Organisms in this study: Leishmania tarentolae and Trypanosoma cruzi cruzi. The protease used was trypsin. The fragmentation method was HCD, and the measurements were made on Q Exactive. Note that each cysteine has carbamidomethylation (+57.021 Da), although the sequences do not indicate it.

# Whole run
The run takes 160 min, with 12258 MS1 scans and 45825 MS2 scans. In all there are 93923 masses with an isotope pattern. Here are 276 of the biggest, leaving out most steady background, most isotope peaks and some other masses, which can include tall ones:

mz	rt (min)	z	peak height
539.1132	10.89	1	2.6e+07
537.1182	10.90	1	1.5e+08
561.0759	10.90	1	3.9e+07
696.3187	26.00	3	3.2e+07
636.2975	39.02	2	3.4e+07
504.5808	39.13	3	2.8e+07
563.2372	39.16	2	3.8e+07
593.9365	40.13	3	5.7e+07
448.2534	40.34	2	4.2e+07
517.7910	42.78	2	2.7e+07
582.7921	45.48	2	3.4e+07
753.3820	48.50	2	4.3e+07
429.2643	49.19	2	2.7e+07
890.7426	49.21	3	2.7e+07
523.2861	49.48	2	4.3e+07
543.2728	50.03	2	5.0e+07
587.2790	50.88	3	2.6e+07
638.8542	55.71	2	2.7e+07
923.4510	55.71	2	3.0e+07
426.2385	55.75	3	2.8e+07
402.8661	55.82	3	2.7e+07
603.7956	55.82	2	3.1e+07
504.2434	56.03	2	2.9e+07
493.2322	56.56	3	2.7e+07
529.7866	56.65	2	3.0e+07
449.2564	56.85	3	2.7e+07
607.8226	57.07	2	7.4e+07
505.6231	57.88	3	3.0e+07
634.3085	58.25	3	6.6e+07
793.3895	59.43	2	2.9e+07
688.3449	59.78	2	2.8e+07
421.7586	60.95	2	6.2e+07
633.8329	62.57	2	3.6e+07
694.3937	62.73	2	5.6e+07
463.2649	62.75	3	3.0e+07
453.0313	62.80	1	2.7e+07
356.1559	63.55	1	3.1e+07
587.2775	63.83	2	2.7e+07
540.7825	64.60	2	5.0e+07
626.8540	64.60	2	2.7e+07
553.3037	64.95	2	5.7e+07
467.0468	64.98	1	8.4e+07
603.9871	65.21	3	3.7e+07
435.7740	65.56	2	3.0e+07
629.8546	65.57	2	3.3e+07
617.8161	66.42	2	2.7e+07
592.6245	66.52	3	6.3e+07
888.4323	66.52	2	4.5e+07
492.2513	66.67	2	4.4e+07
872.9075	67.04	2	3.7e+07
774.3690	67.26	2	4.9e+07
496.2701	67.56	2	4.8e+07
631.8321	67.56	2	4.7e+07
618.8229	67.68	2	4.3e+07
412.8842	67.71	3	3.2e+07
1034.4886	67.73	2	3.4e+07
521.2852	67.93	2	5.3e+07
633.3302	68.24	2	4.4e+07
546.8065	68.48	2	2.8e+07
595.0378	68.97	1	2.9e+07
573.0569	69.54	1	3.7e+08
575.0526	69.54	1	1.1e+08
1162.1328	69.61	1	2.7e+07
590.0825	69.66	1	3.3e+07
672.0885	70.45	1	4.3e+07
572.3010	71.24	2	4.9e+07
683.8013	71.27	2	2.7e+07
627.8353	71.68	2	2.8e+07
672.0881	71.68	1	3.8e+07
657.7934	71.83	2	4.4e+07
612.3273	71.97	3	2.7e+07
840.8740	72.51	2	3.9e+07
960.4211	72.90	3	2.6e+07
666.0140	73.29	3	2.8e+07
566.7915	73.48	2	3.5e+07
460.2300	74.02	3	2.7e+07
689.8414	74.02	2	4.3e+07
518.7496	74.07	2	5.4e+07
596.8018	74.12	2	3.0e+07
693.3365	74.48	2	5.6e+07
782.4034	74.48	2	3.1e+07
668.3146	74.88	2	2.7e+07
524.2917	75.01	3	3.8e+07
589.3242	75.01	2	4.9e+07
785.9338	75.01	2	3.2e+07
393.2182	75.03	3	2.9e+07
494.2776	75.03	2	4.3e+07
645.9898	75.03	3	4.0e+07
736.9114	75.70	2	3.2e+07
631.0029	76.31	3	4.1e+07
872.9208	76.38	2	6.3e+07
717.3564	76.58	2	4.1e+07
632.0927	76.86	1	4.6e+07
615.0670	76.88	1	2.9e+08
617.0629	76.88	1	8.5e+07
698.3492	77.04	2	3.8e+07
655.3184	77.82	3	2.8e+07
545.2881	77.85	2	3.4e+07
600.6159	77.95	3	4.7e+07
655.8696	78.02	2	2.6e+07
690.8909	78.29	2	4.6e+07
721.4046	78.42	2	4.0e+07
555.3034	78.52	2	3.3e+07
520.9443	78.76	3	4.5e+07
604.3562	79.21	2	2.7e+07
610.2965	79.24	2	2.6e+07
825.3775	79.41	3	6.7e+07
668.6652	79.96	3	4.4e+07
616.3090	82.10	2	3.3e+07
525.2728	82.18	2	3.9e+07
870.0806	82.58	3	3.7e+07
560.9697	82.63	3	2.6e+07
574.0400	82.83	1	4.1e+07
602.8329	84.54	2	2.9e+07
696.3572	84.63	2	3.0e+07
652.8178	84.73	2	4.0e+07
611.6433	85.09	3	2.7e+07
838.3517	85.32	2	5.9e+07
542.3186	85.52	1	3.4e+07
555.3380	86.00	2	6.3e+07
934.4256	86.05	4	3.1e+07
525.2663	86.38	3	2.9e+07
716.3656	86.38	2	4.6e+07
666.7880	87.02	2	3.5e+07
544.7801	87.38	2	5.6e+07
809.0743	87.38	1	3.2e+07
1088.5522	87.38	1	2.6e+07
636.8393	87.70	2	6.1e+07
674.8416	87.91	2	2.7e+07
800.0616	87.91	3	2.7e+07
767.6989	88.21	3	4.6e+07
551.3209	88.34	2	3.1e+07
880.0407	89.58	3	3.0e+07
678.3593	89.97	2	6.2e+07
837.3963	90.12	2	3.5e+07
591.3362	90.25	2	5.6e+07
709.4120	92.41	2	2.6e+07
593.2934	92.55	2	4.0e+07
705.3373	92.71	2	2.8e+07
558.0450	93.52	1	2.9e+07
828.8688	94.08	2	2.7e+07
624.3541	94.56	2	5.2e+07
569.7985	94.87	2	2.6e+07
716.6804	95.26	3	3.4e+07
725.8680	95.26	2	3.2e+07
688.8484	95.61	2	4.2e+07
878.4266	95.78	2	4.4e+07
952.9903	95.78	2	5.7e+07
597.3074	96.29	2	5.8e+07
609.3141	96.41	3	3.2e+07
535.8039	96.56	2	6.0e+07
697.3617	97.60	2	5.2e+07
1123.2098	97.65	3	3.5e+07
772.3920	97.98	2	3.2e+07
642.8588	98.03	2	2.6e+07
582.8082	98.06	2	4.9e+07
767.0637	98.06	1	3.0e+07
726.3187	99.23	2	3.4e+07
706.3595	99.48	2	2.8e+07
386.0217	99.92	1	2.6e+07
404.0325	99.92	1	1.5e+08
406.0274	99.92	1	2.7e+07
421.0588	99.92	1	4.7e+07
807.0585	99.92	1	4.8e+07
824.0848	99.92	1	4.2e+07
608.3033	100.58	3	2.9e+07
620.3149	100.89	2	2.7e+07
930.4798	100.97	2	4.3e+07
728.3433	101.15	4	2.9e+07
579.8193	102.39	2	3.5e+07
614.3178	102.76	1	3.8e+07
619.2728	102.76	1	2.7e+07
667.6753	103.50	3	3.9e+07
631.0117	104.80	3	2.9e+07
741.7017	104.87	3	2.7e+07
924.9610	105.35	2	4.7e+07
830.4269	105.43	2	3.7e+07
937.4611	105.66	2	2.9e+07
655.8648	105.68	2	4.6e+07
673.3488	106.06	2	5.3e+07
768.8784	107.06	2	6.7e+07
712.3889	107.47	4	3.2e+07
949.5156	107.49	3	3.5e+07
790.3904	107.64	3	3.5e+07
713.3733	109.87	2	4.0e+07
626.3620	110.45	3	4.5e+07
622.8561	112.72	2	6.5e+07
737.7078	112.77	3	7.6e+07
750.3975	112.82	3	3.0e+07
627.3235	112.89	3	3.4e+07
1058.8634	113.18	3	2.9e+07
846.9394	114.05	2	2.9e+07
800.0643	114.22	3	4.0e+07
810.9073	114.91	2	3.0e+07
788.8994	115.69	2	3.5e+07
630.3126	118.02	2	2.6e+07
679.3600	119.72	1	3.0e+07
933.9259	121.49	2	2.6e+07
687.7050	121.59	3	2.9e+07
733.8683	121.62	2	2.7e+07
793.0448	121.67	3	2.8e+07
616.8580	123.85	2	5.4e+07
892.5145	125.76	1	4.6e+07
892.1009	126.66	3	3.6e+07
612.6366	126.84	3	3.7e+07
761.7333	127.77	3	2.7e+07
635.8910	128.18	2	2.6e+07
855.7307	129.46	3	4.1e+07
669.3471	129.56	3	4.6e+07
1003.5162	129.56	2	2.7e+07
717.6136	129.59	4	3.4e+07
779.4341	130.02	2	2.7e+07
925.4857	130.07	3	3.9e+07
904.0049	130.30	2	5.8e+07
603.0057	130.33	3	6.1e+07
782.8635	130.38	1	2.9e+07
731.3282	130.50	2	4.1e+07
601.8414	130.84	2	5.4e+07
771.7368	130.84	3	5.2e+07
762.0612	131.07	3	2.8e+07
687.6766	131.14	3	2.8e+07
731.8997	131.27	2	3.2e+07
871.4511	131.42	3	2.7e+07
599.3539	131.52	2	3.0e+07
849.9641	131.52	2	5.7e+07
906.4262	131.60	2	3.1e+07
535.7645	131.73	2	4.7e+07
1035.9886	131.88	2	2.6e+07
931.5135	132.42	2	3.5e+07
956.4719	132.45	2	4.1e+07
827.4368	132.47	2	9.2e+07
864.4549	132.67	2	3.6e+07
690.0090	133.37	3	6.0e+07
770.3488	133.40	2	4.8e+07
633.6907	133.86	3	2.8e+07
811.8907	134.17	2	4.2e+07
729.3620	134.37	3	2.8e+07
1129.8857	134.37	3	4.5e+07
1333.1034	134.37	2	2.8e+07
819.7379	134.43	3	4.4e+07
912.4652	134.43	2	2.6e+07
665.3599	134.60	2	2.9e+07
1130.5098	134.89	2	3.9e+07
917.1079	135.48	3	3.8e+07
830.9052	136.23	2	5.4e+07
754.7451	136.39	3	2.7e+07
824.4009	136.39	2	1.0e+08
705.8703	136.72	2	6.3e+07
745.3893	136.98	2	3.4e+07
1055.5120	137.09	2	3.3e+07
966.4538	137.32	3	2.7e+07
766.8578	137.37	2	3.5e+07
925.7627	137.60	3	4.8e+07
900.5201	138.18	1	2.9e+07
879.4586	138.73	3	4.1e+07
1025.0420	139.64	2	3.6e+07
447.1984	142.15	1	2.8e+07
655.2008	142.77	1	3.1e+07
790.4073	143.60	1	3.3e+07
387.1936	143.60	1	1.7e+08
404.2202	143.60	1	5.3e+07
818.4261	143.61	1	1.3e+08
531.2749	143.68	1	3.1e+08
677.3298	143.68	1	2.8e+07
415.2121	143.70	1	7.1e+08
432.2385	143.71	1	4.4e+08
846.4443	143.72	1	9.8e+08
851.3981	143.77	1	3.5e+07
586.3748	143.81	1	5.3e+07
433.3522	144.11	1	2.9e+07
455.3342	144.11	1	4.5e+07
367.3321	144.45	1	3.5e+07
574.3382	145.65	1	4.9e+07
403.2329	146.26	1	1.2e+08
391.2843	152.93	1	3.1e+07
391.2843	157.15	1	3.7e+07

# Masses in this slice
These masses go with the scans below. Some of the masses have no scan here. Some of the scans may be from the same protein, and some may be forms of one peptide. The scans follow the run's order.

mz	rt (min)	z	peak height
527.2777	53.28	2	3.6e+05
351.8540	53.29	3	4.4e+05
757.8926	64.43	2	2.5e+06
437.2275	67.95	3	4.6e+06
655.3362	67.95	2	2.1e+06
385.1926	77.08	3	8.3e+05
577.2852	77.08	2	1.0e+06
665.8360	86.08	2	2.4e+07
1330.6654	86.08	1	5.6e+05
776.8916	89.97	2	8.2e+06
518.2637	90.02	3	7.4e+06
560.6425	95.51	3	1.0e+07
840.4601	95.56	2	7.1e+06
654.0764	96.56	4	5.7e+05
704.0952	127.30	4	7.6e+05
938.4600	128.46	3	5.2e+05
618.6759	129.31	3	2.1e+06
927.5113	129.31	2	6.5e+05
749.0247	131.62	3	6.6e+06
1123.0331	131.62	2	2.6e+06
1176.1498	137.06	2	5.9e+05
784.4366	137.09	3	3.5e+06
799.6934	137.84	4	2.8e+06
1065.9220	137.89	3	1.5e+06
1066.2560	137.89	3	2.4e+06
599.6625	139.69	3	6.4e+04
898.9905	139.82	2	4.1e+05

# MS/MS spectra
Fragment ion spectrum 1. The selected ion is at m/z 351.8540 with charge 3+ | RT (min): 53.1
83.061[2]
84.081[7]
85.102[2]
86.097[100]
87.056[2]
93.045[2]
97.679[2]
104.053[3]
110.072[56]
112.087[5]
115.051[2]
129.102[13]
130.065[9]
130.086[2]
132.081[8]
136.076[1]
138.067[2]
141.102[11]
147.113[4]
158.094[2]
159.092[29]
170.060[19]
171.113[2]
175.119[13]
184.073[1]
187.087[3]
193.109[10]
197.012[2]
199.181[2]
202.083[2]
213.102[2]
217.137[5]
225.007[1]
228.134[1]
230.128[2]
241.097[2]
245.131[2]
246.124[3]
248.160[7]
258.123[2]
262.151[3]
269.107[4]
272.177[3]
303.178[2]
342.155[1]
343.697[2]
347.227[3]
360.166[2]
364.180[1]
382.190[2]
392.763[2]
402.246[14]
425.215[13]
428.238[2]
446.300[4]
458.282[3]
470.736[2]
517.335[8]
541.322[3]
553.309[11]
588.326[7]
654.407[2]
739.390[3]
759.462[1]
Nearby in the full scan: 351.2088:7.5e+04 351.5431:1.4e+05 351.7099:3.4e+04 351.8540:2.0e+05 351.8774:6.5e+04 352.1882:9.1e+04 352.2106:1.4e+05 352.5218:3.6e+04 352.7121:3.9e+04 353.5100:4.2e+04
Annotation: 175.119 y1 | 262.151 y2 | 425.215 y3 | 553.309 y4 | 739.390 y5 | 470.736 y8^2 | 171.113 b2 | 228.134 b3 | 158.094 y1-NH3 | 87.056 int(GG-CO) | 115.051 int(GG) | 184.073 int(GGS-H2O) | 202.083 int(GGS) | 84.081 immonium K-NH3 | 86.097 immonium L/I | 112.087 immonium R-NH3 | 136.076 immonium Y | 159.092 immonium W
Peptide: IGGSWKYSR (99%)

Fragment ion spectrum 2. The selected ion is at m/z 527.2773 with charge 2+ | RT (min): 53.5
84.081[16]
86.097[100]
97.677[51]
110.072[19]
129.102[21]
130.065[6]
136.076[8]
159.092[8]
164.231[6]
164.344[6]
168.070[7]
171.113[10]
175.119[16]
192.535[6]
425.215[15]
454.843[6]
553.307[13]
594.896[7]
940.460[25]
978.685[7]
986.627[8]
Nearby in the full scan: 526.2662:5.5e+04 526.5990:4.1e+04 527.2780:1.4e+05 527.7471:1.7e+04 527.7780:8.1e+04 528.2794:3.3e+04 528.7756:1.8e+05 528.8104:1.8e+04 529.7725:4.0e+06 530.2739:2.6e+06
Same neutral mass as scan 1, at another charge and at about the same time. The peaks in common include scan 1's b2, y1, y3 and y4.
Annotation: 175.119 y1 | 425.215 y3 | 553.307 y4 | 940.460 y8 | 171.113 b2 | 84.081 immonium K-NH3 | 86.097 immonium L/I | 136.076 immonium Y | 159.092 immonium W
Peptide: IGGSWKYSR (99%)

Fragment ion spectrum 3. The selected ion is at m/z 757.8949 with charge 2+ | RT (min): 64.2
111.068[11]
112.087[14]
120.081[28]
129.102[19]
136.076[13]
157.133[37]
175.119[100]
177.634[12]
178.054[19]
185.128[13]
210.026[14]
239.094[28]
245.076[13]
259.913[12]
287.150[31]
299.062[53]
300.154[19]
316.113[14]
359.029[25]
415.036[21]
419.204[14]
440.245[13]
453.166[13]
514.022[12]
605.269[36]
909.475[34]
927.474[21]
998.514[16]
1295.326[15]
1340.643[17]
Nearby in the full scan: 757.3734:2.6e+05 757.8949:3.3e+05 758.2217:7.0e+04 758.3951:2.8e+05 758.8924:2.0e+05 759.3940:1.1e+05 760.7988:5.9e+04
Annotation: no assignments
Peptide: no confident match

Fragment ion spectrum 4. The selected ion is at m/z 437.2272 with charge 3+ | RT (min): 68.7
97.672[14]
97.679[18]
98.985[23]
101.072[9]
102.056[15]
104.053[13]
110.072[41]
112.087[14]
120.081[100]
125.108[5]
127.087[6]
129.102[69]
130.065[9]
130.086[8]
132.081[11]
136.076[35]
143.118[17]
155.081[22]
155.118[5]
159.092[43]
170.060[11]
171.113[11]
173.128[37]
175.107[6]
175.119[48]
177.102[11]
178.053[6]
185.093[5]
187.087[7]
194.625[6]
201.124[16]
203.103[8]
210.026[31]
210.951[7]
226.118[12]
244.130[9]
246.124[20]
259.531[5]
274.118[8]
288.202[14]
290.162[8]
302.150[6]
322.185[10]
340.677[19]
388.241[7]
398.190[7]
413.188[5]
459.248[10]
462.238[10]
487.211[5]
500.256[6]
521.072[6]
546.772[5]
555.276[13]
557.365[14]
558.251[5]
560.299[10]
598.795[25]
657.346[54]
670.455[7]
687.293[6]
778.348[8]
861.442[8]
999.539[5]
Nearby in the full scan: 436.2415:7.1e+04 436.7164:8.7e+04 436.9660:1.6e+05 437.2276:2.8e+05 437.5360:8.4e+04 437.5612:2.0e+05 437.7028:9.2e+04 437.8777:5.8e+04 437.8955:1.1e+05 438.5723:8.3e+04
Annotation: 175.119 y1 | 388.241 y3 | 194.625 y3^2 | 340.677 y5^2 | 398.190 y6^2 | 462.238 y7^2 | 555.276 y8^2 | 598.795 y9^2 | 201.124 b2 | 500.256 y4-NH3 | 778.348 y6-NH3 | 173.128 a2 | 102.056 immonium E | 112.087 immonium R-NH3 | 136.076 immonium Y | 159.092 immonium W
Peptide: LSWKDYEGRR (99%)

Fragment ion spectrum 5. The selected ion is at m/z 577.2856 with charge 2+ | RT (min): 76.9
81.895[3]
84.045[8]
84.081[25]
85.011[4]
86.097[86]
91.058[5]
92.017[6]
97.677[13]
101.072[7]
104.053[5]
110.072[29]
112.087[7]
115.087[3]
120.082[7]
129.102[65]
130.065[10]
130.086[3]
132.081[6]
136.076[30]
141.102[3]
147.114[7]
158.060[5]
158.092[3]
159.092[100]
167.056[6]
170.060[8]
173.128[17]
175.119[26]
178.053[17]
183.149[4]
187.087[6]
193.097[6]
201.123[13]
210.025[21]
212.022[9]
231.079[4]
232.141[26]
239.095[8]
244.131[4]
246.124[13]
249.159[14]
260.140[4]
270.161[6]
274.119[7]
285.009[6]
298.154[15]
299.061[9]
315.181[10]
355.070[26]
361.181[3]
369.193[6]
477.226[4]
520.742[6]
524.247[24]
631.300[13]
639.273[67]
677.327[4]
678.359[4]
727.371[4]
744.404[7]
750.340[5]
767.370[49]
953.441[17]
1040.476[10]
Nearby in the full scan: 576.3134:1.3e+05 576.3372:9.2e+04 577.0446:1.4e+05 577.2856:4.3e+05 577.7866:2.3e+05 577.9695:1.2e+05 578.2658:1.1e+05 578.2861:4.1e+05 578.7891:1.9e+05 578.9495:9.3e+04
Against scan 4, this peptide measures about 156.10 Da lighter. The peaks in common include that scan's b2 and y1. Moved by the same mass, divided by the ion's charge: scan 4's y3 to 232.141 (y2 here), y8^2 to 477.226 (y7^2 here), y9^2 to 520.742 (y8^2 here).
Annotation: 175.119 y1 | 232.141 y2 | 361.181 y3 | 524.247 y4 | 639.273 y5 | 767.370 y6 | 953.441 y7 | 477.226 y7^2 | 1040.476 y8 | 520.742 y8^2 | 201.123 b2 | 158.092 y1-NH3 | 750.340 y6-NH3 | 369.193 b3-H2O | 173.128 a2 | 244.131 int(KD) | 246.124 int(SW-CO) | 274.119 int(SW) | 315.181 int(WK) | 84.045 immonium E-H2O | 84.081 immonium K-NH3 | 86.097 immonium L/I | 112.087 immonium R-NH3 | 136.076 immonium Y | 159.092 immonium W
Peptide: LSWKDYEGR (99%)

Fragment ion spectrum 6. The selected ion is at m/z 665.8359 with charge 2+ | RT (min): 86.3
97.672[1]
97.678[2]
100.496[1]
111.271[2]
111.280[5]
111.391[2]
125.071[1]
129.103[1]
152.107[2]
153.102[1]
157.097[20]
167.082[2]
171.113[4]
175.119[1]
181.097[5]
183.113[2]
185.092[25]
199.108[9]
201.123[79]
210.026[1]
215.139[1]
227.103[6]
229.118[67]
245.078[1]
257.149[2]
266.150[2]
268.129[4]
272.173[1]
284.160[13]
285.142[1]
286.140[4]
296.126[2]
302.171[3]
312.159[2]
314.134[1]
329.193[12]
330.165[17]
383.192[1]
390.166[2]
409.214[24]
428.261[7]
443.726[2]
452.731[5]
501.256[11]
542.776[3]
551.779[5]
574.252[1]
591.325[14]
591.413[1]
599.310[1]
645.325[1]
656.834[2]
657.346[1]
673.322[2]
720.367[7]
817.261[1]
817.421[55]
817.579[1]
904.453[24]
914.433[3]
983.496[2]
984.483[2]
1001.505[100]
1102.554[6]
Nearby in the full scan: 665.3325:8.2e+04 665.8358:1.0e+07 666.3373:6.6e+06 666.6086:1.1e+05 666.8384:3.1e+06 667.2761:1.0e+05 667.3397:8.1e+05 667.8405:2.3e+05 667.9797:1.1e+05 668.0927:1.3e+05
Annotation: 175.119 y1 | 272.173 y2 | 329.193 y3 | 428.261 y4 | 591.325 y5 | 720.367 y6 | 817.421 y7 | 409.214 y7^2 | 904.453 y8 | 452.731 y8^2 | 1001.505 y9 | 501.256 y9^2 | 1102.554 y10 | 551.779 y10^2 | 229.118 b2 | 330.165 b3 | 443.726 y8-H2O^2 | 983.496 y9-H2O | 542.776 y10-H2O^2 | 312.159 b3-H2O | 201.123 a2 | 302.171 a3 | 656.834 p-H2O^2 | 129.103 int(VG-CO) | 157.097 int(VG) | 167.082 int(PS-H2O) | 171.113 int(TP-CO) | 181.097 int(TP-H2O) | 185.092 int(PS) | 199.108 int(TP) | 215.139 int(LT) | 227.103 int(PE) | 268.129 int(TPS-H2O) | 286.140 int(TPS) | 296.126 int(SPE-H2O) | 314.134 int(SPE) | 383.192 int(TPSP) | 390.166 int(PEY) | 574.252 int(PSPEY) | 673.322 int(PSPEYV)
Peptide: DLTPSPEYVGPR (99%)

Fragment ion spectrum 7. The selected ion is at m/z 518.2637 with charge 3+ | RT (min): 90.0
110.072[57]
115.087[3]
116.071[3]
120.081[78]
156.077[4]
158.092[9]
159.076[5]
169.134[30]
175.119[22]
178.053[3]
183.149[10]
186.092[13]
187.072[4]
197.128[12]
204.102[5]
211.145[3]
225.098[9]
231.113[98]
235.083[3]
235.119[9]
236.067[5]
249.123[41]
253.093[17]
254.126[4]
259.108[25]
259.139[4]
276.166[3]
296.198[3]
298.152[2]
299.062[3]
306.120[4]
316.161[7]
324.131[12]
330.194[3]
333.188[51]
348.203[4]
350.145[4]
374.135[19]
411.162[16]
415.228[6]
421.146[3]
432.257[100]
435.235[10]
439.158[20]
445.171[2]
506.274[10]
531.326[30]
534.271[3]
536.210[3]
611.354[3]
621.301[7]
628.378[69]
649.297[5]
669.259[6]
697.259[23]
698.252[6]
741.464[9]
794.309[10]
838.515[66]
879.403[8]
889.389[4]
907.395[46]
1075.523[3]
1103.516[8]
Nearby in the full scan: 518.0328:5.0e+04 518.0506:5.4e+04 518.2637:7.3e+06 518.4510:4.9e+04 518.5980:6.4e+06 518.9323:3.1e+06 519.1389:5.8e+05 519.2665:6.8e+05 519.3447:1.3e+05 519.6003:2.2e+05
Annotation: 175.119 y1 | 276.166 y2 | 333.188 y3 | 432.257 y4 | 531.326 y5 | 628.378 y6 | 741.464 y7 | 838.515 y8 | 158.092 y1-NH3 | 259.139 y2-NH3 | 316.161 y3-NH3 | 415.228 y4-NH3 | 611.354 y6-NH3 | 259.108 b2-H2O | 374.135 b3-H2O | 445.171 b4-H2O | 697.259 b6-H2O | 794.309 b7-H2O | 907.395 b8-H2O | 1103.516 b10-H2O | 249.123 a2 | 159.076 int(GT) | 169.134 int(PV-CO) | 183.149 int(PL-CO) | 187.072 int(DA) | 197.128 int(PV) | 211.145 int(PL) | 225.098 int(DH-CO) | 235.119 int(HP) | 253.093 int(DH) | 296.198 int(PVV) | 324.131 int(ADH) | 348.203 int(HPL) | 350.145 int(DHP) | 439.158 int(DADH) | 110.072 immonium H | 120.081 immonium F
Peptide: EFDADHPLPVVGTR (99%)

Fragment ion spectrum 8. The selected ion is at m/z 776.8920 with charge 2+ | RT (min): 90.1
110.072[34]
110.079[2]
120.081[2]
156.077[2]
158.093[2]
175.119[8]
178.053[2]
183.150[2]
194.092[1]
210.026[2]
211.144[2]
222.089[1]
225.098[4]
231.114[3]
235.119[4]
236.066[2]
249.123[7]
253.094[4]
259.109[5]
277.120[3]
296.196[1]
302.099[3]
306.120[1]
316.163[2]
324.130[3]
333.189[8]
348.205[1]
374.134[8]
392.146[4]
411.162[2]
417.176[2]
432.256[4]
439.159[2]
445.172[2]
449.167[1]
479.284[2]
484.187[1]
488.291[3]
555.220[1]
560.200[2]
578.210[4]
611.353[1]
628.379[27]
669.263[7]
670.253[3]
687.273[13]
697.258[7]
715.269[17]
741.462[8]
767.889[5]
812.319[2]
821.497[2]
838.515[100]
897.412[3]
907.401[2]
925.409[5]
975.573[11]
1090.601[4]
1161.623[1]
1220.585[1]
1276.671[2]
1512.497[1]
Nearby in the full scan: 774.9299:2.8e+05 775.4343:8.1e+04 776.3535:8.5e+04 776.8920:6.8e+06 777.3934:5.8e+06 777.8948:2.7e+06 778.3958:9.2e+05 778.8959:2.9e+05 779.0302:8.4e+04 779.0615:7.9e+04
Same neutral mass as scan 7, in a different charge state and at about the same time. Shared peaks include that scan's y1, y3, y4, y6, y7 and y8.
Annotation: 175.119 y1 | 333.189 y3 | 432.256 y4 | 628.379 y6 | 741.462 y7 | 838.515 y8 | 975.573 y9 | 488.291 y9^2 | 1090.601 y10 | 1276.671 y12 | 277.120 b2 | 392.146 b3 | 578.210 b5 | 715.269 b6 | 812.319 b7 | 925.409 b8 | 1220.585 b11 | 158.093 y1-NH3 | 316.163 y3-NH3 | 611.353 y6-NH3 | 821.497 y8-NH3 | 479.284 y9-H2O^2 | 259.109 b2-H2O | 374.134 b3-H2O | 445.172 b4-H2O | 560.200 b5-H2O | 697.258 b6-H2O | 907.401 b8-H2O | 249.123 a2 | 687.273 a6 | 897.412 a8 | 767.889 p-H2O^2 | 183.150 int(PL-CO) | 211.144 int(PL) | 225.098 int(DH-CO) | 235.119 int(HP) | 253.094 int(DH) | 296.196 int(PVV) | 302.099 int(DAD) | 324.130 int(ADH) | 348.205 int(HPL) | 439.159 int(DADH) | 449.167 int(FDAD) | 110.072 immonium H | 120.081 immonium F
Peptide: EFDADHPLPVVGTR (99%)

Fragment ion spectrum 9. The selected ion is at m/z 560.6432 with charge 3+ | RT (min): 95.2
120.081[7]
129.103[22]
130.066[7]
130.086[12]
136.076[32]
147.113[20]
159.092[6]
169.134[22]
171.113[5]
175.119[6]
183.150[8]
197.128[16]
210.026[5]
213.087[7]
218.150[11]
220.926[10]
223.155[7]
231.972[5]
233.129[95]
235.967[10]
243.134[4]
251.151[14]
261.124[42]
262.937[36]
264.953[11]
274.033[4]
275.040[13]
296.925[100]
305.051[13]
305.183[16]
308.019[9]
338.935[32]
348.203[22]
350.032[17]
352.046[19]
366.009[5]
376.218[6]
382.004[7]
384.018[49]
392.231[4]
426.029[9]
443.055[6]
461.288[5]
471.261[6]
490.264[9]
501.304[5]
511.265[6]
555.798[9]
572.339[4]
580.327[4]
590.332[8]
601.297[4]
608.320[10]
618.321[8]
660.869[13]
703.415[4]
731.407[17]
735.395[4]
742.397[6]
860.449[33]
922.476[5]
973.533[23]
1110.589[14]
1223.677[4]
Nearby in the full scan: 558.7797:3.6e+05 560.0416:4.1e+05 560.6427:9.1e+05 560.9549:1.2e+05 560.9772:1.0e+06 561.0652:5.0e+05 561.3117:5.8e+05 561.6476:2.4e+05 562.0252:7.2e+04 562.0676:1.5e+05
Annotation: 147.113 y1 | 218.150 y2 | 305.183 y3 | 376.218 y4 | 490.264 y5 | 618.321 y6 | 731.407 y7 | 860.449 y8 | 973.533 y9 | 1110.589 y10 | 555.798 y10^2 | 1223.677 y11 | 660.869 y12^2 | 742.397 y13^2 | 197.128 b2 | 129.103 y1-H2O | 130.086 y1-NH3 | 601.297 y6-NH3 | 169.134 a2 | 348.203 int(PLH) | 461.288 int(PLHI) | 471.261 int(PYPL) | 511.265 int(YPLH) | 590.332 int(PLHIE) | 608.320 int(PYPLH) | 703.415 int(PLHIEL) | 136.076 immonium Y
Peptide: VPYPLHIELQNASAK (99%)

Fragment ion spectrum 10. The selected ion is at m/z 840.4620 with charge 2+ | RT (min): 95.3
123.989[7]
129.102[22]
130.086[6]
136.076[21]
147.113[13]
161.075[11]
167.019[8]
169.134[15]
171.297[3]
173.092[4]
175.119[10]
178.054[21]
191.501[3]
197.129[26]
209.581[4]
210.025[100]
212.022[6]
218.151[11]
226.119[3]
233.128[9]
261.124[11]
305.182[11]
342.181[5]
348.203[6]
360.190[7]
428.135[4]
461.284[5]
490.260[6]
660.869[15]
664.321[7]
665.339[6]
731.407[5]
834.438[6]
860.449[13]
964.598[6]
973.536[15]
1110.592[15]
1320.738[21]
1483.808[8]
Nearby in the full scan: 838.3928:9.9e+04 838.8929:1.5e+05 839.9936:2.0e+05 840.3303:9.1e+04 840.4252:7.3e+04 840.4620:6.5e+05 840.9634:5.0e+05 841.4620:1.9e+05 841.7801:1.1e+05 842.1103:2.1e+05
The same neutral mass as scan 9, in a different charge state and at about the same time. The peaks in common include that scan's y2, y3, y5, y7, y8, y9, y10 and y12^2.
Annotation: 147.113 y1 | 218.151 y2 | 305.182 y3 | 490.260 y5 | 731.407 y7 | 860.449 y8 | 973.536 y9 | 1110.592 y10 | 1320.738 y12 | 660.869 y12^2 | 197.129 b2 | 360.190 b3 | 129.102 y1-H2O | 130.086 y1-NH3 | 342.181 b3-H2O | 169.134 a2 | 233.128 int(PY-CO) | 261.124 int(PY) | 348.203 int(PLH) | 136.076 immonium Y
Peptide: VPYPLHIELQNASAK (99%)

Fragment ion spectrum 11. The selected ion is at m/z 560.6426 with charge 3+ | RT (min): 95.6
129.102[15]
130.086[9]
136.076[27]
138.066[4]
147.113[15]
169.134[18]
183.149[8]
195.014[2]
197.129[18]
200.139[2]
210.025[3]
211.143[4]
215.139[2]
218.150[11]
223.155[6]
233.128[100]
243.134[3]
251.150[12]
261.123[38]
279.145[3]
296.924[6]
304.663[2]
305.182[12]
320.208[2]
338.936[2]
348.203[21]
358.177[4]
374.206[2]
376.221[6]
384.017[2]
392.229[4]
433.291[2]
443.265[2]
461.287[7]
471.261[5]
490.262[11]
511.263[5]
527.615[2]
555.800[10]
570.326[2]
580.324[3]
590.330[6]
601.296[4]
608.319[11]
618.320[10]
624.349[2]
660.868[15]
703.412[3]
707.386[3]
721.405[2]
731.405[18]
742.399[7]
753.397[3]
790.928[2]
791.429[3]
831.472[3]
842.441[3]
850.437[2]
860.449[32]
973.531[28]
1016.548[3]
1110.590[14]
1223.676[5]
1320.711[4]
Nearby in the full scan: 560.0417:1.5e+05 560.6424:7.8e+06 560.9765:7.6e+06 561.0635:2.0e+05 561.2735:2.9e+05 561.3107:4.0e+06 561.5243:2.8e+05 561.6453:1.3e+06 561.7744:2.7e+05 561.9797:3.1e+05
The same precursor as scan 9 and at about the same time. Shared peaks include scan 9's y7, y8, y9, y10, y10^2, y11, y12^2 and y13^2.
Annotation: 147.113 y1 | 218.150 y2 | 305.182 y3 | 376.221 y4 | 490.262 y5 | 618.320 y6 | 731.405 y7 | 860.449 y8 | 973.531 y9 | 1110.590 y10 | 555.800 y10^2 | 1223.676 y11 | 660.868 y12^2 | 742.399 y13^2 | 790.928 y14^2 | 197.129 b2 | 570.326 b5 | 707.386 b6 | 129.102 y1-H2O | 130.086 y1-NH3 | 200.139 y2-H2O | 601.296 y6-NH3 | 842.441 y8-H2O | 169.134 a2 | 183.149 int(PL-CO) | 211.143 int(PL) | 215.139 int(IE-CO) | 223.155 int(LH-CO) | 233.128 int(PY-CO) | 243.134 int(IE) | 251.150 int(LH) | 261.123 int(PY) | 348.203 int(PLH) | 358.177 int(PYP) | 374.206 int(YPL) | 461.287 int(PLHI) | 471.261 int(PYPL) | 511.263 int(YPLH) | 590.330 int(PLHIE) | 608.319 int(PYPLH) | 703.412 int(PLHIEL) | 721.405 int(PYPLHI) | 136.076 immonium Y | 791.429 y14^2 13C
Peptide: VPYPLHIELQNASAK (99%)

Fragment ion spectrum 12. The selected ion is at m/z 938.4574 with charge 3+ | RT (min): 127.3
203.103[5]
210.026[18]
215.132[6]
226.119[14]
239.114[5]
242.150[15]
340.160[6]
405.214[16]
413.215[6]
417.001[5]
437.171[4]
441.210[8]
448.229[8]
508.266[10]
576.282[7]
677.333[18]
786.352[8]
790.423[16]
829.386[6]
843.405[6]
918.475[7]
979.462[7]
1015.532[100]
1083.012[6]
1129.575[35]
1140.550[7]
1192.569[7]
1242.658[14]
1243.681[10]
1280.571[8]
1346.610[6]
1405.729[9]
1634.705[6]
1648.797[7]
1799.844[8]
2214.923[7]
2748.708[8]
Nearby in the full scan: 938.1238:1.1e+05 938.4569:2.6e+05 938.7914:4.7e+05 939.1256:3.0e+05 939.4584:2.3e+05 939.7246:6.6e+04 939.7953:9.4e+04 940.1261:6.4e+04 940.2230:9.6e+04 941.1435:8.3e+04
Annotation: 448.229 y3 | 576.282 y4 | 677.333 y5 | 790.423 y6 | 918.475 y7 | 1015.532 y8 | 508.266 y8^2 | 1129.575 y9 | 1242.658 y10 | 1405.729 y11 | 1648.797 y13 | 203.103 b2 | 441.210 b4 | 979.462 b8 | 1280.571 b10 | 786.352 b12^2 | 413.215 a4 | 226.119 int(PQ) | 239.114 int(TH) | 242.150 int(QI) | 340.160 int(TTH) | 405.214 int(QYL)
Peptide: TTTHKWSHWDQYLNPQITQSWR (99%)

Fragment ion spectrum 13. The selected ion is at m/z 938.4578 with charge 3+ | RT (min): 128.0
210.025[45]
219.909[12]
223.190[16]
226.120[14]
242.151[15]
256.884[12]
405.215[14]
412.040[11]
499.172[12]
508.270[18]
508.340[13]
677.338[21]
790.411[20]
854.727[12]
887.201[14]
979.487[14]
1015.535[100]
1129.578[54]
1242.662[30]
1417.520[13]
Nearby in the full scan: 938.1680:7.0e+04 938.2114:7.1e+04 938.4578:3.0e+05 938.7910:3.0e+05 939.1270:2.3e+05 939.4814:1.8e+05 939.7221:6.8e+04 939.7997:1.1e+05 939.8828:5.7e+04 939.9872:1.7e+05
Same precursor as scan 12. Shared peaks include scan 12's y5, y8, y8^2, y9 and y10.
Annotation: 677.338 y5 | 1015.535 y8 | 508.270 y8^2 | 1129.578 y9 | 1242.662 y10 | 226.120 int(PQ) | 242.151 int(QI) | 405.215 int(QYL)
Peptide: TTTHKWSHWDQYLNPQITQSWR (90%)

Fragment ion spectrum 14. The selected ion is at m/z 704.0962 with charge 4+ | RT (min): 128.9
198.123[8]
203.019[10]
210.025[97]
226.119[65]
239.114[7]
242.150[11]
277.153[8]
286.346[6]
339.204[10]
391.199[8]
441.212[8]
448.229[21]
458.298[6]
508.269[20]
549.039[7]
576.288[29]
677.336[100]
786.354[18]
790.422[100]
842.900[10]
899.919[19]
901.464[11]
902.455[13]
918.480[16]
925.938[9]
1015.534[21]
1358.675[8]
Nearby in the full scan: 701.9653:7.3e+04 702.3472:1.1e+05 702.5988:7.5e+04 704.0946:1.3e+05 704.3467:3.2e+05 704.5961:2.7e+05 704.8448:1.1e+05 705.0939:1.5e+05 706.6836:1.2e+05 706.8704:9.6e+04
Same neutral mass as scan 13, at another charge. Shared peaks include that scan's y5, y8 and y8^2.
Annotation: 448.229 y3 | 576.288 y4 | 677.336 y5 | 790.422 y6 | 918.480 y7 | 1015.534 y8 | 508.269 y8^2 | 441.212 b4 | 786.354 b12^2 | 842.900 b13^2 | 899.919 b14^2 | 198.123 int(PQ-CO) | 226.119 int(PQ) | 239.114 int(TH) | 242.150 int(QI) | 277.153 int(YL) | 339.204 int(PQI) | 391.199 int(YLN)
Peptide: TTTHKWSHWDQYLNPQITQSWR (90%)

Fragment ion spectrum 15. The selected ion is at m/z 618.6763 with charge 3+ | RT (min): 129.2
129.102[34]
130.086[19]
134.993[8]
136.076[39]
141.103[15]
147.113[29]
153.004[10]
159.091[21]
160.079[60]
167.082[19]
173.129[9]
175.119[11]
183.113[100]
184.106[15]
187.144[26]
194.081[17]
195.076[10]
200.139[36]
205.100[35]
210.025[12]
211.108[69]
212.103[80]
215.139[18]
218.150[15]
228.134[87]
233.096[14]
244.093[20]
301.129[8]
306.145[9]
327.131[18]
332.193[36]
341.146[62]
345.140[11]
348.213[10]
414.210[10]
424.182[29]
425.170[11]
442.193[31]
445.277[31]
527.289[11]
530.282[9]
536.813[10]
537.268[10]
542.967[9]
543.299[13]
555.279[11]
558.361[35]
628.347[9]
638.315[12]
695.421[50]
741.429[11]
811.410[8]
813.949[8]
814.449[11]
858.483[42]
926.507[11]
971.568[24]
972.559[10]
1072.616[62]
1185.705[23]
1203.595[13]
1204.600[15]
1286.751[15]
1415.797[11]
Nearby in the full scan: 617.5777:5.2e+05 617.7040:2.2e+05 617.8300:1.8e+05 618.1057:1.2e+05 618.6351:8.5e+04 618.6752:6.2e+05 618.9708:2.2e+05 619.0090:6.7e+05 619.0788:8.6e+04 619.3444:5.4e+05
Annotation: 147.113 y1 | 218.150 y2 | 332.193 y3 | 445.277 y4 | 558.361 y5 | 695.421 y6 | 348.213 y6^2 | 858.483 y7 | 971.568 y8 | 1072.616 y9 | 536.813 y9^2 | 1185.705 y10 | 1286.751 y11 | 1415.797 y12 | 813.949 y14^2 | 542.967 y14^3 | 228.134 b2 | 129.102 y1-H2O | 130.086 y1-NH3 | 211.108 b2-NH3 | 200.139 a2 | 184.106 int(NP-CO) | 187.144 int(TI-CO) | 212.103 int(NP) | 215.139 int(TI) | 244.093 int(NE) | 301.129 int(YH) | 327.131 int(NET-H2O) | 341.146 int(PNE) | 345.140 int(NET) | 442.193 int(PNET) | 555.279 int(PNETI) | 136.076 immonium Y | 543.299 y14^3 13C | 814.449 y14^2 13C
Peptide: LNPNETITLYHLLNAK (99%)

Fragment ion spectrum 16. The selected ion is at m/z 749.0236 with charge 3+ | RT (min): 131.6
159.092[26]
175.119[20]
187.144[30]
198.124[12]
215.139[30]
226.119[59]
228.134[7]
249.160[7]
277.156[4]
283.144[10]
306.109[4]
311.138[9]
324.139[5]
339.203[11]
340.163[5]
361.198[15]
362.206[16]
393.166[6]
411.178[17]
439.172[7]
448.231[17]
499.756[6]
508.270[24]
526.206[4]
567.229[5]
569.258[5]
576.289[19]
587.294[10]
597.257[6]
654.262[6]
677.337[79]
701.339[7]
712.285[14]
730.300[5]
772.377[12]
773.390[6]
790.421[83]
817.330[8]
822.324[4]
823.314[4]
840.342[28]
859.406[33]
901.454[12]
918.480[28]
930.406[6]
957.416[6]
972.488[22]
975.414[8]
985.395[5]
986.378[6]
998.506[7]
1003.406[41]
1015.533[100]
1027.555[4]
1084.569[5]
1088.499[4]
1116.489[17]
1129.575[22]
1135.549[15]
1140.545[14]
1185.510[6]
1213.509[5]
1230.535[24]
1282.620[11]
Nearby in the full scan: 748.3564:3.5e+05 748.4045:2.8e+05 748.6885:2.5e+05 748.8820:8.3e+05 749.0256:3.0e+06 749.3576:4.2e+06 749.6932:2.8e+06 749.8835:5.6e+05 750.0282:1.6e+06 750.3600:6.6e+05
Against scan 12, the neutral mass is about 568.30 Da lighter. The peaks in common include scan 12's y3, y4, y5, y6, y7, y8, y8^2 and y9. Shifted by that mass: that scan's b10 to 712.285 (b5 here).
Annotation: 175.119 y1 | 361.198 y2 | 448.231 y3 | 576.289 y4 | 677.337 y5 | 790.421 y6 | 918.480 y7 | 1015.533 y8 | 508.270 y8^2 | 1129.575 y9 | 411.178 b3 | 597.257 b4 | 712.285 b5 | 840.342 b6 | 1003.406 b7 | 1116.489 b8 | 1230.535 b9 | 773.390 y6-NH3 | 901.454 y7-NH3 | 998.506 y8-NH3 | 499.756 y8-NH3^2 | 393.166 b3-H2O | 822.324 b6-H2O | 823.314 b6-NH3 | 985.395 b7-H2O | 986.378 b7-NH3 | 1213.509 b9-NH3 | 569.258 a4 | 975.414 a7 | 1088.499 a8 | 198.124 int(PQ-CO) | 226.119 int(PQ) | 228.134 int(LN) | 249.160 int(YL-CO) | 277.156 int(YL) | 339.203 int(PQI) | 340.163 int(NPQ) | 439.172 int(HWD) | 526.206 int(SHWD) | 567.229 int(HWDQ) | 159.092 immonium W
Peptide: WSHWDQYLNPQITQSWR (99%)
Another precursor seems to contribute: TLFYLSANPEWR (2+), giving 215.139 b2 | 362.206 b3 | 587.294 y4 | 701.339 y5 | 772.377 y6 | 859.406 y7 | 972.488 y8 | 1135.549 y9 | 1282.620 y10

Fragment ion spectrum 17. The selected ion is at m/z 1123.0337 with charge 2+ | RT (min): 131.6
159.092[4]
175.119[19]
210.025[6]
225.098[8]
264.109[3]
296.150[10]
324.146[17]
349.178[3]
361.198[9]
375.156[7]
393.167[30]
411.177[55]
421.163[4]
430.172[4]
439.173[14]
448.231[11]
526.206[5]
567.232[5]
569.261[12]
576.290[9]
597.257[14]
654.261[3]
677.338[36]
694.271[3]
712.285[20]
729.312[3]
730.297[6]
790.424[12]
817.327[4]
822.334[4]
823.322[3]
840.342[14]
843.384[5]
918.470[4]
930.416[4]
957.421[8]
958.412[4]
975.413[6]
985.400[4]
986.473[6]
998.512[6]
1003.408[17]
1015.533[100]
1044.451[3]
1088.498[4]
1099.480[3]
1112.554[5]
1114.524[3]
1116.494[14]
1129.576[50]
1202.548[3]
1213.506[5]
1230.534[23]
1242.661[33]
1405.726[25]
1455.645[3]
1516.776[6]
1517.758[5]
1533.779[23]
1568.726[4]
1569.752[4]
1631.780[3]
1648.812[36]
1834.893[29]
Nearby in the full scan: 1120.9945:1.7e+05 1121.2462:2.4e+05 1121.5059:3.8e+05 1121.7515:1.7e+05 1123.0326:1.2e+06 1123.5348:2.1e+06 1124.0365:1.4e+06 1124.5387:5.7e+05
Same neutral mass as scan 16, in a different charge state and at about the same time. Recurring here: scan 16's y1, y2, y3, y4, y5, y6, y8 and y9.
Annotation: 175.119 y1 | 361.198 y2 | 448.231 y3 | 576.290 y4 | 677.338 y5 | 790.424 y6 | 1015.533 y8 | 1129.576 y9 | 1242.661 y10 | 1405.726 y11 | 1533.779 y12 | 1648.812 y13 | 1834.893 y14 | 986.473 y15^2 | 411.177 b3 | 597.257 b4 | 712.285 b5 | 840.342 b6 | 1003.408 b7 | 1116.494 b8 | 1230.534 b9 | 1455.645 b11 | 1568.726 b12 | 998.512 y8-NH3 | 1112.554 y9-NH3 | 1631.780 y13-NH3 | 393.167 b3-H2O | 694.271 b5-H2O | 822.334 b6-H2O | 823.322 b6-NH3 | 985.400 b7-H2O | 1213.506 b9-NH3 | 569.261 a4 | 975.413 a7 | 1088.498 a8 | 1114.524 p-NH3^2 | 225.098 int(SH) | 296.150 int(HW-CO) | 324.146 int(HW) | 430.172 int(WDQ) | 439.173 int(HWD) | 526.206 int(SHWD) | 567.232 int(HWDQ) | 159.092 immonium W
Peptide: WSHWDQYLNPQITQSWR (98%)

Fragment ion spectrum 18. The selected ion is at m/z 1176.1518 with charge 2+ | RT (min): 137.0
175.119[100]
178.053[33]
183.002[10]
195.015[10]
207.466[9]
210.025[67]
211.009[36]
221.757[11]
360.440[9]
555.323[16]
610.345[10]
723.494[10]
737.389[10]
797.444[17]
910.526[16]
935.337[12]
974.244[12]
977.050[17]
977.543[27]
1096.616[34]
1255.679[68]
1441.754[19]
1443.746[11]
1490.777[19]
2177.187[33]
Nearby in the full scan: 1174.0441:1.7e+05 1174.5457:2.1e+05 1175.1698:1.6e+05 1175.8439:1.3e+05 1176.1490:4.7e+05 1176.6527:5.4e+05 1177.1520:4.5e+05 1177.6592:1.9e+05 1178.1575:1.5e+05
Annotation: 175.119 y1 | 1255.679 y12 | 1441.754 y13 | 977.050 y17^2 | 555.323 b5 | 797.444 b7 | 910.526 b8 | 1096.616 b9 | 2177.187 b20 | 977.543 y17^2 13C
Peptide: VIADREILWPGMVLLAGNVER (90%)

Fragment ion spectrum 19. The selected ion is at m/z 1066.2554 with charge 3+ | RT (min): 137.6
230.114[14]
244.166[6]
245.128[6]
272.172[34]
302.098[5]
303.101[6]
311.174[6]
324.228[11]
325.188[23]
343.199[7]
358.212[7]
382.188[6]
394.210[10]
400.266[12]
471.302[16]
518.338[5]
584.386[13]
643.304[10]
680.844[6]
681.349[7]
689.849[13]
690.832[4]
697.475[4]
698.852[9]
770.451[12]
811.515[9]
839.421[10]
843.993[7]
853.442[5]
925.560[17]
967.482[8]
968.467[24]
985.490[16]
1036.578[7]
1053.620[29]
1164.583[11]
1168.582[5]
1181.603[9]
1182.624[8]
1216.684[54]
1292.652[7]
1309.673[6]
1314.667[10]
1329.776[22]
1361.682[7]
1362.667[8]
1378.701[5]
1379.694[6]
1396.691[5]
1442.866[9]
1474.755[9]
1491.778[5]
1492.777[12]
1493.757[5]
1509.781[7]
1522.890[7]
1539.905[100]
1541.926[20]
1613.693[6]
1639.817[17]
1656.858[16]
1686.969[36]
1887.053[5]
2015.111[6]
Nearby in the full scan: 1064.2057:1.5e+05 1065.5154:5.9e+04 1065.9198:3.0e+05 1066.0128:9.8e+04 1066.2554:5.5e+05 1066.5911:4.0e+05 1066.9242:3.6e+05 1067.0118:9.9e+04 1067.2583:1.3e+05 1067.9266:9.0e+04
Annotation: 272.172 y2 | 400.266 y3 | 471.302 y4 | 584.386 y5 | 697.475 y6 | 811.515 y7 | 925.560 y8 | 1053.620 y9 | 1216.684 y10 | 1329.776 y11 | 1442.866 y12 | 1539.905 y13 | 770.451 y13^2 | 1686.969 y14 | 843.993 y14^2 | 1887.053 y16 | 2015.111 y17 | 230.114 b2 | 343.199 b3 | 985.490 b8 | 1181.603 b10 | 1309.673 b11 | 1396.691 b12 | 698.852 b12^2 | 1509.781 b13 | 1656.858 b14 | 1036.578 y9-NH3 | 1522.890 y13-NH3 | 325.188 b3-H2O | 853.442 b7-H2O | 967.482 b8-H2O | 968.467 b8-NH3 | 1164.583 b10-NH3 | 1292.652 b11-NH3 | 1378.701 b12-H2O | 1379.694 b12-NH3 | 689.849 b12-H2O^2 | 1491.778 b13-H2O | 1492.777 b13-NH3 | 1639.817 b14-NH3 | 245.128 int(PF) | 311.174 int(NPV) | 324.228 int(PLI) | 358.212 int(IPF) | 382.188 int(PFH) | 643.304 int(PFHFN)
Peptide: QTIPFHFNPVQSIFPLIYQNNLLAKPR at M+1 (99%)

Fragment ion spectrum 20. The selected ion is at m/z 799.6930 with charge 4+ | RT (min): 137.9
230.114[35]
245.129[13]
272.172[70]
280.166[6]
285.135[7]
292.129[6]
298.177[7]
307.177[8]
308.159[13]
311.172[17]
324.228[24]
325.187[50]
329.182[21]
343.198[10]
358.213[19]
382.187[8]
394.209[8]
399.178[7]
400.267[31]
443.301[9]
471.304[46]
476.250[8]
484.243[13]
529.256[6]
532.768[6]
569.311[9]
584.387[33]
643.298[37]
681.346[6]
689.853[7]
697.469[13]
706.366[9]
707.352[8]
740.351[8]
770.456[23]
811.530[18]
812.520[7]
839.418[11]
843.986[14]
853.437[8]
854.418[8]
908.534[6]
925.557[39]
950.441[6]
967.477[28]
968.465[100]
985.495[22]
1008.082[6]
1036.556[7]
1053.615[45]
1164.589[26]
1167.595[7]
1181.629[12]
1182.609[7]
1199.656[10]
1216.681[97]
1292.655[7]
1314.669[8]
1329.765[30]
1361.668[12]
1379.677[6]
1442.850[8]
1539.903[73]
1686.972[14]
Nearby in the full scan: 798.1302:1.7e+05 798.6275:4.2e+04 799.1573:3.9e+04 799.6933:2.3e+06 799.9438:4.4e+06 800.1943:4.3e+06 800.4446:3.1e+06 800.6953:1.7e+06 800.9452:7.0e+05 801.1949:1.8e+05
Annotation: 272.172 y2 | 400.267 y3 | 471.304 y4 | 584.387 y5 | 697.469 y6 | 925.557 y8 | 1053.615 y9 | 1216.681 y10 | 1329.765 y11 | 1442.850 y12 | 1539.903 y13 | 770.456 y13^2 | 1686.972 y14 | 843.986 y14^2 | 1008.082 y17^2 | 230.114 b2 | 343.198 b3 | 985.495 b8 | 908.534 y8-NH3 | 1199.656 y10-NH3 | 325.187 b3-H2O | 569.311 b5-H2O | 706.366 b6-H2O | 707.352 b6-NH3 | 853.437 b7-H2O | 854.418 b7-NH3 | 967.477 b8-H2O | 968.465 b8-NH3 | 484.243 b8-H2O^2 | 532.768 b9-H2O^2 | 1164.589 b10-NH3 | 1292.655 b11-NH3 | 1379.677 b12-NH3 | 689.853 b12-H2O^2 | 245.129 int(PF) | 285.135 int(FH) | 292.129 int(YQ) | 311.172 int(NPV) | 324.228 int(PLI) | 329.182 int(QSI) | 358.213 int(IPF) | 382.187 int(PFH) | 399.178 int(HFN) | 476.250 int(QSIF) | 529.256 int(PFHF) | 643.298 int(PFHFN) | 740.351 int(PFHFNP)
Peptide: QTIPFHFNPVQSIFPLIYQNNLLAKPR (99%)

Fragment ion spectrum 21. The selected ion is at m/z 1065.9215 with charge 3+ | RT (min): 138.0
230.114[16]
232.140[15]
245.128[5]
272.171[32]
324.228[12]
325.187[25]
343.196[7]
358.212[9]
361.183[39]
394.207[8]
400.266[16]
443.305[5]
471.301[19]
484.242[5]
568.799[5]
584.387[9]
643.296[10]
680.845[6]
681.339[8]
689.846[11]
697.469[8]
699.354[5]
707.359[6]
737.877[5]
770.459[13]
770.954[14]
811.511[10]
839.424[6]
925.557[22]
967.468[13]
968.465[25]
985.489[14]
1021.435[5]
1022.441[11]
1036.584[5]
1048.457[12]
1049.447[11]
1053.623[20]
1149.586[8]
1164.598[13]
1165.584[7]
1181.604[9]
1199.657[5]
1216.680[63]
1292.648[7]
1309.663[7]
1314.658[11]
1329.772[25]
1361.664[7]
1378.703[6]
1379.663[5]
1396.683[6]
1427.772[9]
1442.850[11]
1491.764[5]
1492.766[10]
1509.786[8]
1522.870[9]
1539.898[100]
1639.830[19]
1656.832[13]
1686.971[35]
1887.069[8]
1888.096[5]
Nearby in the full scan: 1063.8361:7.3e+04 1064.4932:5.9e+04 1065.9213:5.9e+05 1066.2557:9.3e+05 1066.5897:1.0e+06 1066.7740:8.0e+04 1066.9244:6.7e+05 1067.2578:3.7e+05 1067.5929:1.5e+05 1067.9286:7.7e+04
Same neutral mass as scan 20, in a different charge state and at about the same time. Shared peaks include that scan's y8, y9, y10, y11, y12, y13, y13^2 and y14.
Annotation: 272.171 y2 | 400.266 y3 | 471.301 y4 | 584.387 y5 | 697.469 y6 | 811.511 y7 | 925.557 y8 | 1053.623 y9 | 1216.680 y10 | 1329.772 y11 | 1442.850 y12 | 1539.898 y13 | 770.459 y13^2 | 1686.971 y14 | 1887.069 y16 | 230.114 b2 | 343.196 b3 | 985.489 b8 | 1181.604 b10 | 1309.663 b11 | 1396.683 b12 | 1509.786 b13 | 1656.832 b14 | 1036.584 y9-NH3 | 1199.657 y10-NH3 | 1522.870 y13-NH3 | 325.187 b3-H2O | 707.359 b6-NH3 | 967.468 b8-H2O | 968.465 b8-NH3 | 484.242 b8-H2O^2 | 1164.598 b10-NH3 | 1292.648 b11-NH3 | 1378.703 b12-H2O | 1379.663 b12-NH3 | 689.846 b12-H2O^2 | 1491.764 b13-H2O | 1492.766 b13-NH3 | 1639.830 b14-NH3 | 245.128 int(PF) | 324.228 int(PLI) | 358.212 int(IPF) | 643.296 int(PFHFN) | 770.954 y13^2 13C
Peptide: QTIPFHFNPVQSIFPLIYQNNLLAKPR (99%)

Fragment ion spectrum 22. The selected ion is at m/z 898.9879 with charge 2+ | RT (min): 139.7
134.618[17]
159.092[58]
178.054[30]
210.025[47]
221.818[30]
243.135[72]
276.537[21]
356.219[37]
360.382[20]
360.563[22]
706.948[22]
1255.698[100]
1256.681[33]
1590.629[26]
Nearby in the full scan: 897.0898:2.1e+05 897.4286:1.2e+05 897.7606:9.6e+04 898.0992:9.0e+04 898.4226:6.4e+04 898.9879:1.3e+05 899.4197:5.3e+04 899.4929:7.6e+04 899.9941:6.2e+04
Annotation: 1255.698 y12 | 243.135 b2 | 356.219 b3 | 159.092 immonium W
Peptide: EILWPGMVLLAGNVER (60%); alternatively anything else (40%)

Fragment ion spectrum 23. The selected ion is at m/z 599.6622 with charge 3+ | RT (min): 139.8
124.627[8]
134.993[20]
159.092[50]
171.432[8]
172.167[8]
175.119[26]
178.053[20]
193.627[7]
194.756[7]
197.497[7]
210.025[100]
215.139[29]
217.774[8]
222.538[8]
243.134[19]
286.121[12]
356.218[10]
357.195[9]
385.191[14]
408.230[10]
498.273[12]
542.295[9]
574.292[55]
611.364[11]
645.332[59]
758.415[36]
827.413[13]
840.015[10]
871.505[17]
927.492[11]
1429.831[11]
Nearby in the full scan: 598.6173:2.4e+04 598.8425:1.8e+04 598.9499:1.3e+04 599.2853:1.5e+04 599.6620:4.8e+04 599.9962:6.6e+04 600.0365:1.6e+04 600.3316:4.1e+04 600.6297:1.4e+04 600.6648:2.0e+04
Annotation: 175.119 y1 | 574.292 y5 | 645.332 y6 | 758.415 y7 | 871.505 y8 | 243.134 b2 | 356.218 b3 | 542.295 b4 | 827.413 b7 | 215.139 a2 | 286.121 int(PGM) | 385.191 int(PGMV) | 498.273 int(PGMVL) | 159.092 immonium W
Peptide: EILWPGMVLLAGNVER (99%)

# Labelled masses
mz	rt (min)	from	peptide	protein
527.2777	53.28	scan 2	IGGSWKYSR	Large ribosomal subunit protein uL15/eL18 domain-containing protein (A0A640KE63)
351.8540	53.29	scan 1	IGGSWKYSR	Large ribosomal subunit protein uL15/eL18 domain-containing protein (A0A640KE63)
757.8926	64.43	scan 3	unknown	-
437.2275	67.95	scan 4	LSWKDYEGRR	Large ribosomal subunit protein uL15/eL18 domain-containing protein (A0A640KE63)
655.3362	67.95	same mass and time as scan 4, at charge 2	LSWKDYEGRR	Large ribosomal subunit protein uL15/eL18 domain-containing protein (A0A640KE63)
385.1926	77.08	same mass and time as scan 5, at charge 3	LSWKDYEGR	Large ribosomal subunit protein uL15/eL18 domain-containing protein (A0A640KE63)
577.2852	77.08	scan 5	LSWKDYEGR	Large ribosomal subunit protein uL15/eL18 domain-containing protein (A0A640KE63)
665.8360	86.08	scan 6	DLTPSPEYVGPR	Large ribosomal subunit protein uL15/eL18 domain-containing protein (A0A640KE63)
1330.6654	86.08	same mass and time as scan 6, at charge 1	DLTPSPEYVGPR	Large ribosomal subunit protein uL15/eL18 domain-containing protein (A0A640KE63)
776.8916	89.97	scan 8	EFDADHPLPVVGTR	Large ribosomal subunit protein uL15/eL18 domain-containing protein (A0A640KE63)
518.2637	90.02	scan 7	EFDADHPLPVVGTR	Large ribosomal subunit protein uL15/eL18 domain-containing protein (A0A640KE63)
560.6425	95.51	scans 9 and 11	VPYPLHIELQNASAK	Large ribosomal subunit protein uL15/eL18 domain-containing protein (A0A640KE63)
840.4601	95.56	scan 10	VPYPLHIELQNASAK	Large ribosomal subunit protein uL15/eL18 domain-containing protein (A0A640KE63)
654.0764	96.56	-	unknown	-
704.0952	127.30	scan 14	TTTHKWSHWDQYLNPQITQSWR	Large ribosomal subunit protein uL15/eL18 domain-containing protein (A0A640KE63)
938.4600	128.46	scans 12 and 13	TTTHKWSHWDQYLNPQITQSWR	Large ribosomal subunit protein uL15/eL18 domain-containing protein (A0A640KE63)
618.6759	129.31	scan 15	LNPNETITLYHLLNAK	Large ribosomal subunit protein uL15/eL18 domain-containing protein (A0A640KE63)
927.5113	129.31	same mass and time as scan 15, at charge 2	LNPNETITLYHLLNAK	Large ribosomal subunit protein uL15/eL18 domain-containing protein (A0A640KE63)
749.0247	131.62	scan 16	WSHWDQYLNPQITQSWR	Large ribosomal subunit protein uL15/eL18 domain-containing protein (A0A640KE63)
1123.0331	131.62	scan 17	WSHWDQYLNPQITQSWR	Large ribosomal subunit protein uL15/eL18 domain-containing protein (A0A640KE63)
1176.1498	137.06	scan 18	VIADREILWPGMVLLAGNVER	Large ribosomal subunit protein uL15/eL18 domain-containing protein (A0A640KE63)
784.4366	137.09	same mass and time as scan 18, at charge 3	VIADREILWPGMVLLAGNVER	Large ribosomal subunit protein uL15/eL18 domain-containing protein (A0A640KE63)
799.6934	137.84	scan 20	QTIPFHFNPVQSIFPLIYQNNLLAKPR	Large ribosomal subunit protein uL15/eL18 domain-containing protein (A0A640KE63)
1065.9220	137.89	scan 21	QTIPFHFNPVQSIFPLIYQNNLLAKPR	Large ribosomal subunit protein uL15/eL18 domain-containing protein (A0A640KE63)
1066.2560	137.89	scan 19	QTIPFHFNPVQSIFPLIYQNNLLAKPR at M+1	Large ribosomal subunit protein uL15/eL18 domain-containing protein (A0A640KE63)
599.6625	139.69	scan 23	EILWPGMVLLAGNVER	Large ribosomal subunit protein uL15/eL18 domain-containing protein (A0A640KE63)
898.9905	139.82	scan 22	EILWPGMVLLAGNVER (uncertain)	Large ribosomal subunit protein uL15/eL18 domain-containing protein (A0A640KE63), if the peptide is right

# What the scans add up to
- Scans 1, 2, 4, 5, 6, 7, 8, 9, 10, 11, 12, 13, 14, 15, 16, 17, 18, 19, 20, 21 and 23: 12 peptides of Large ribosomal subunit protein uL15/eL18 domain-containing protein (LtaPh_1600200, A0A640KE63). These scans cover residues 69-119, 124-157, 170-178 and 239-290 of its 424 residues. Scan 22 may belong here too.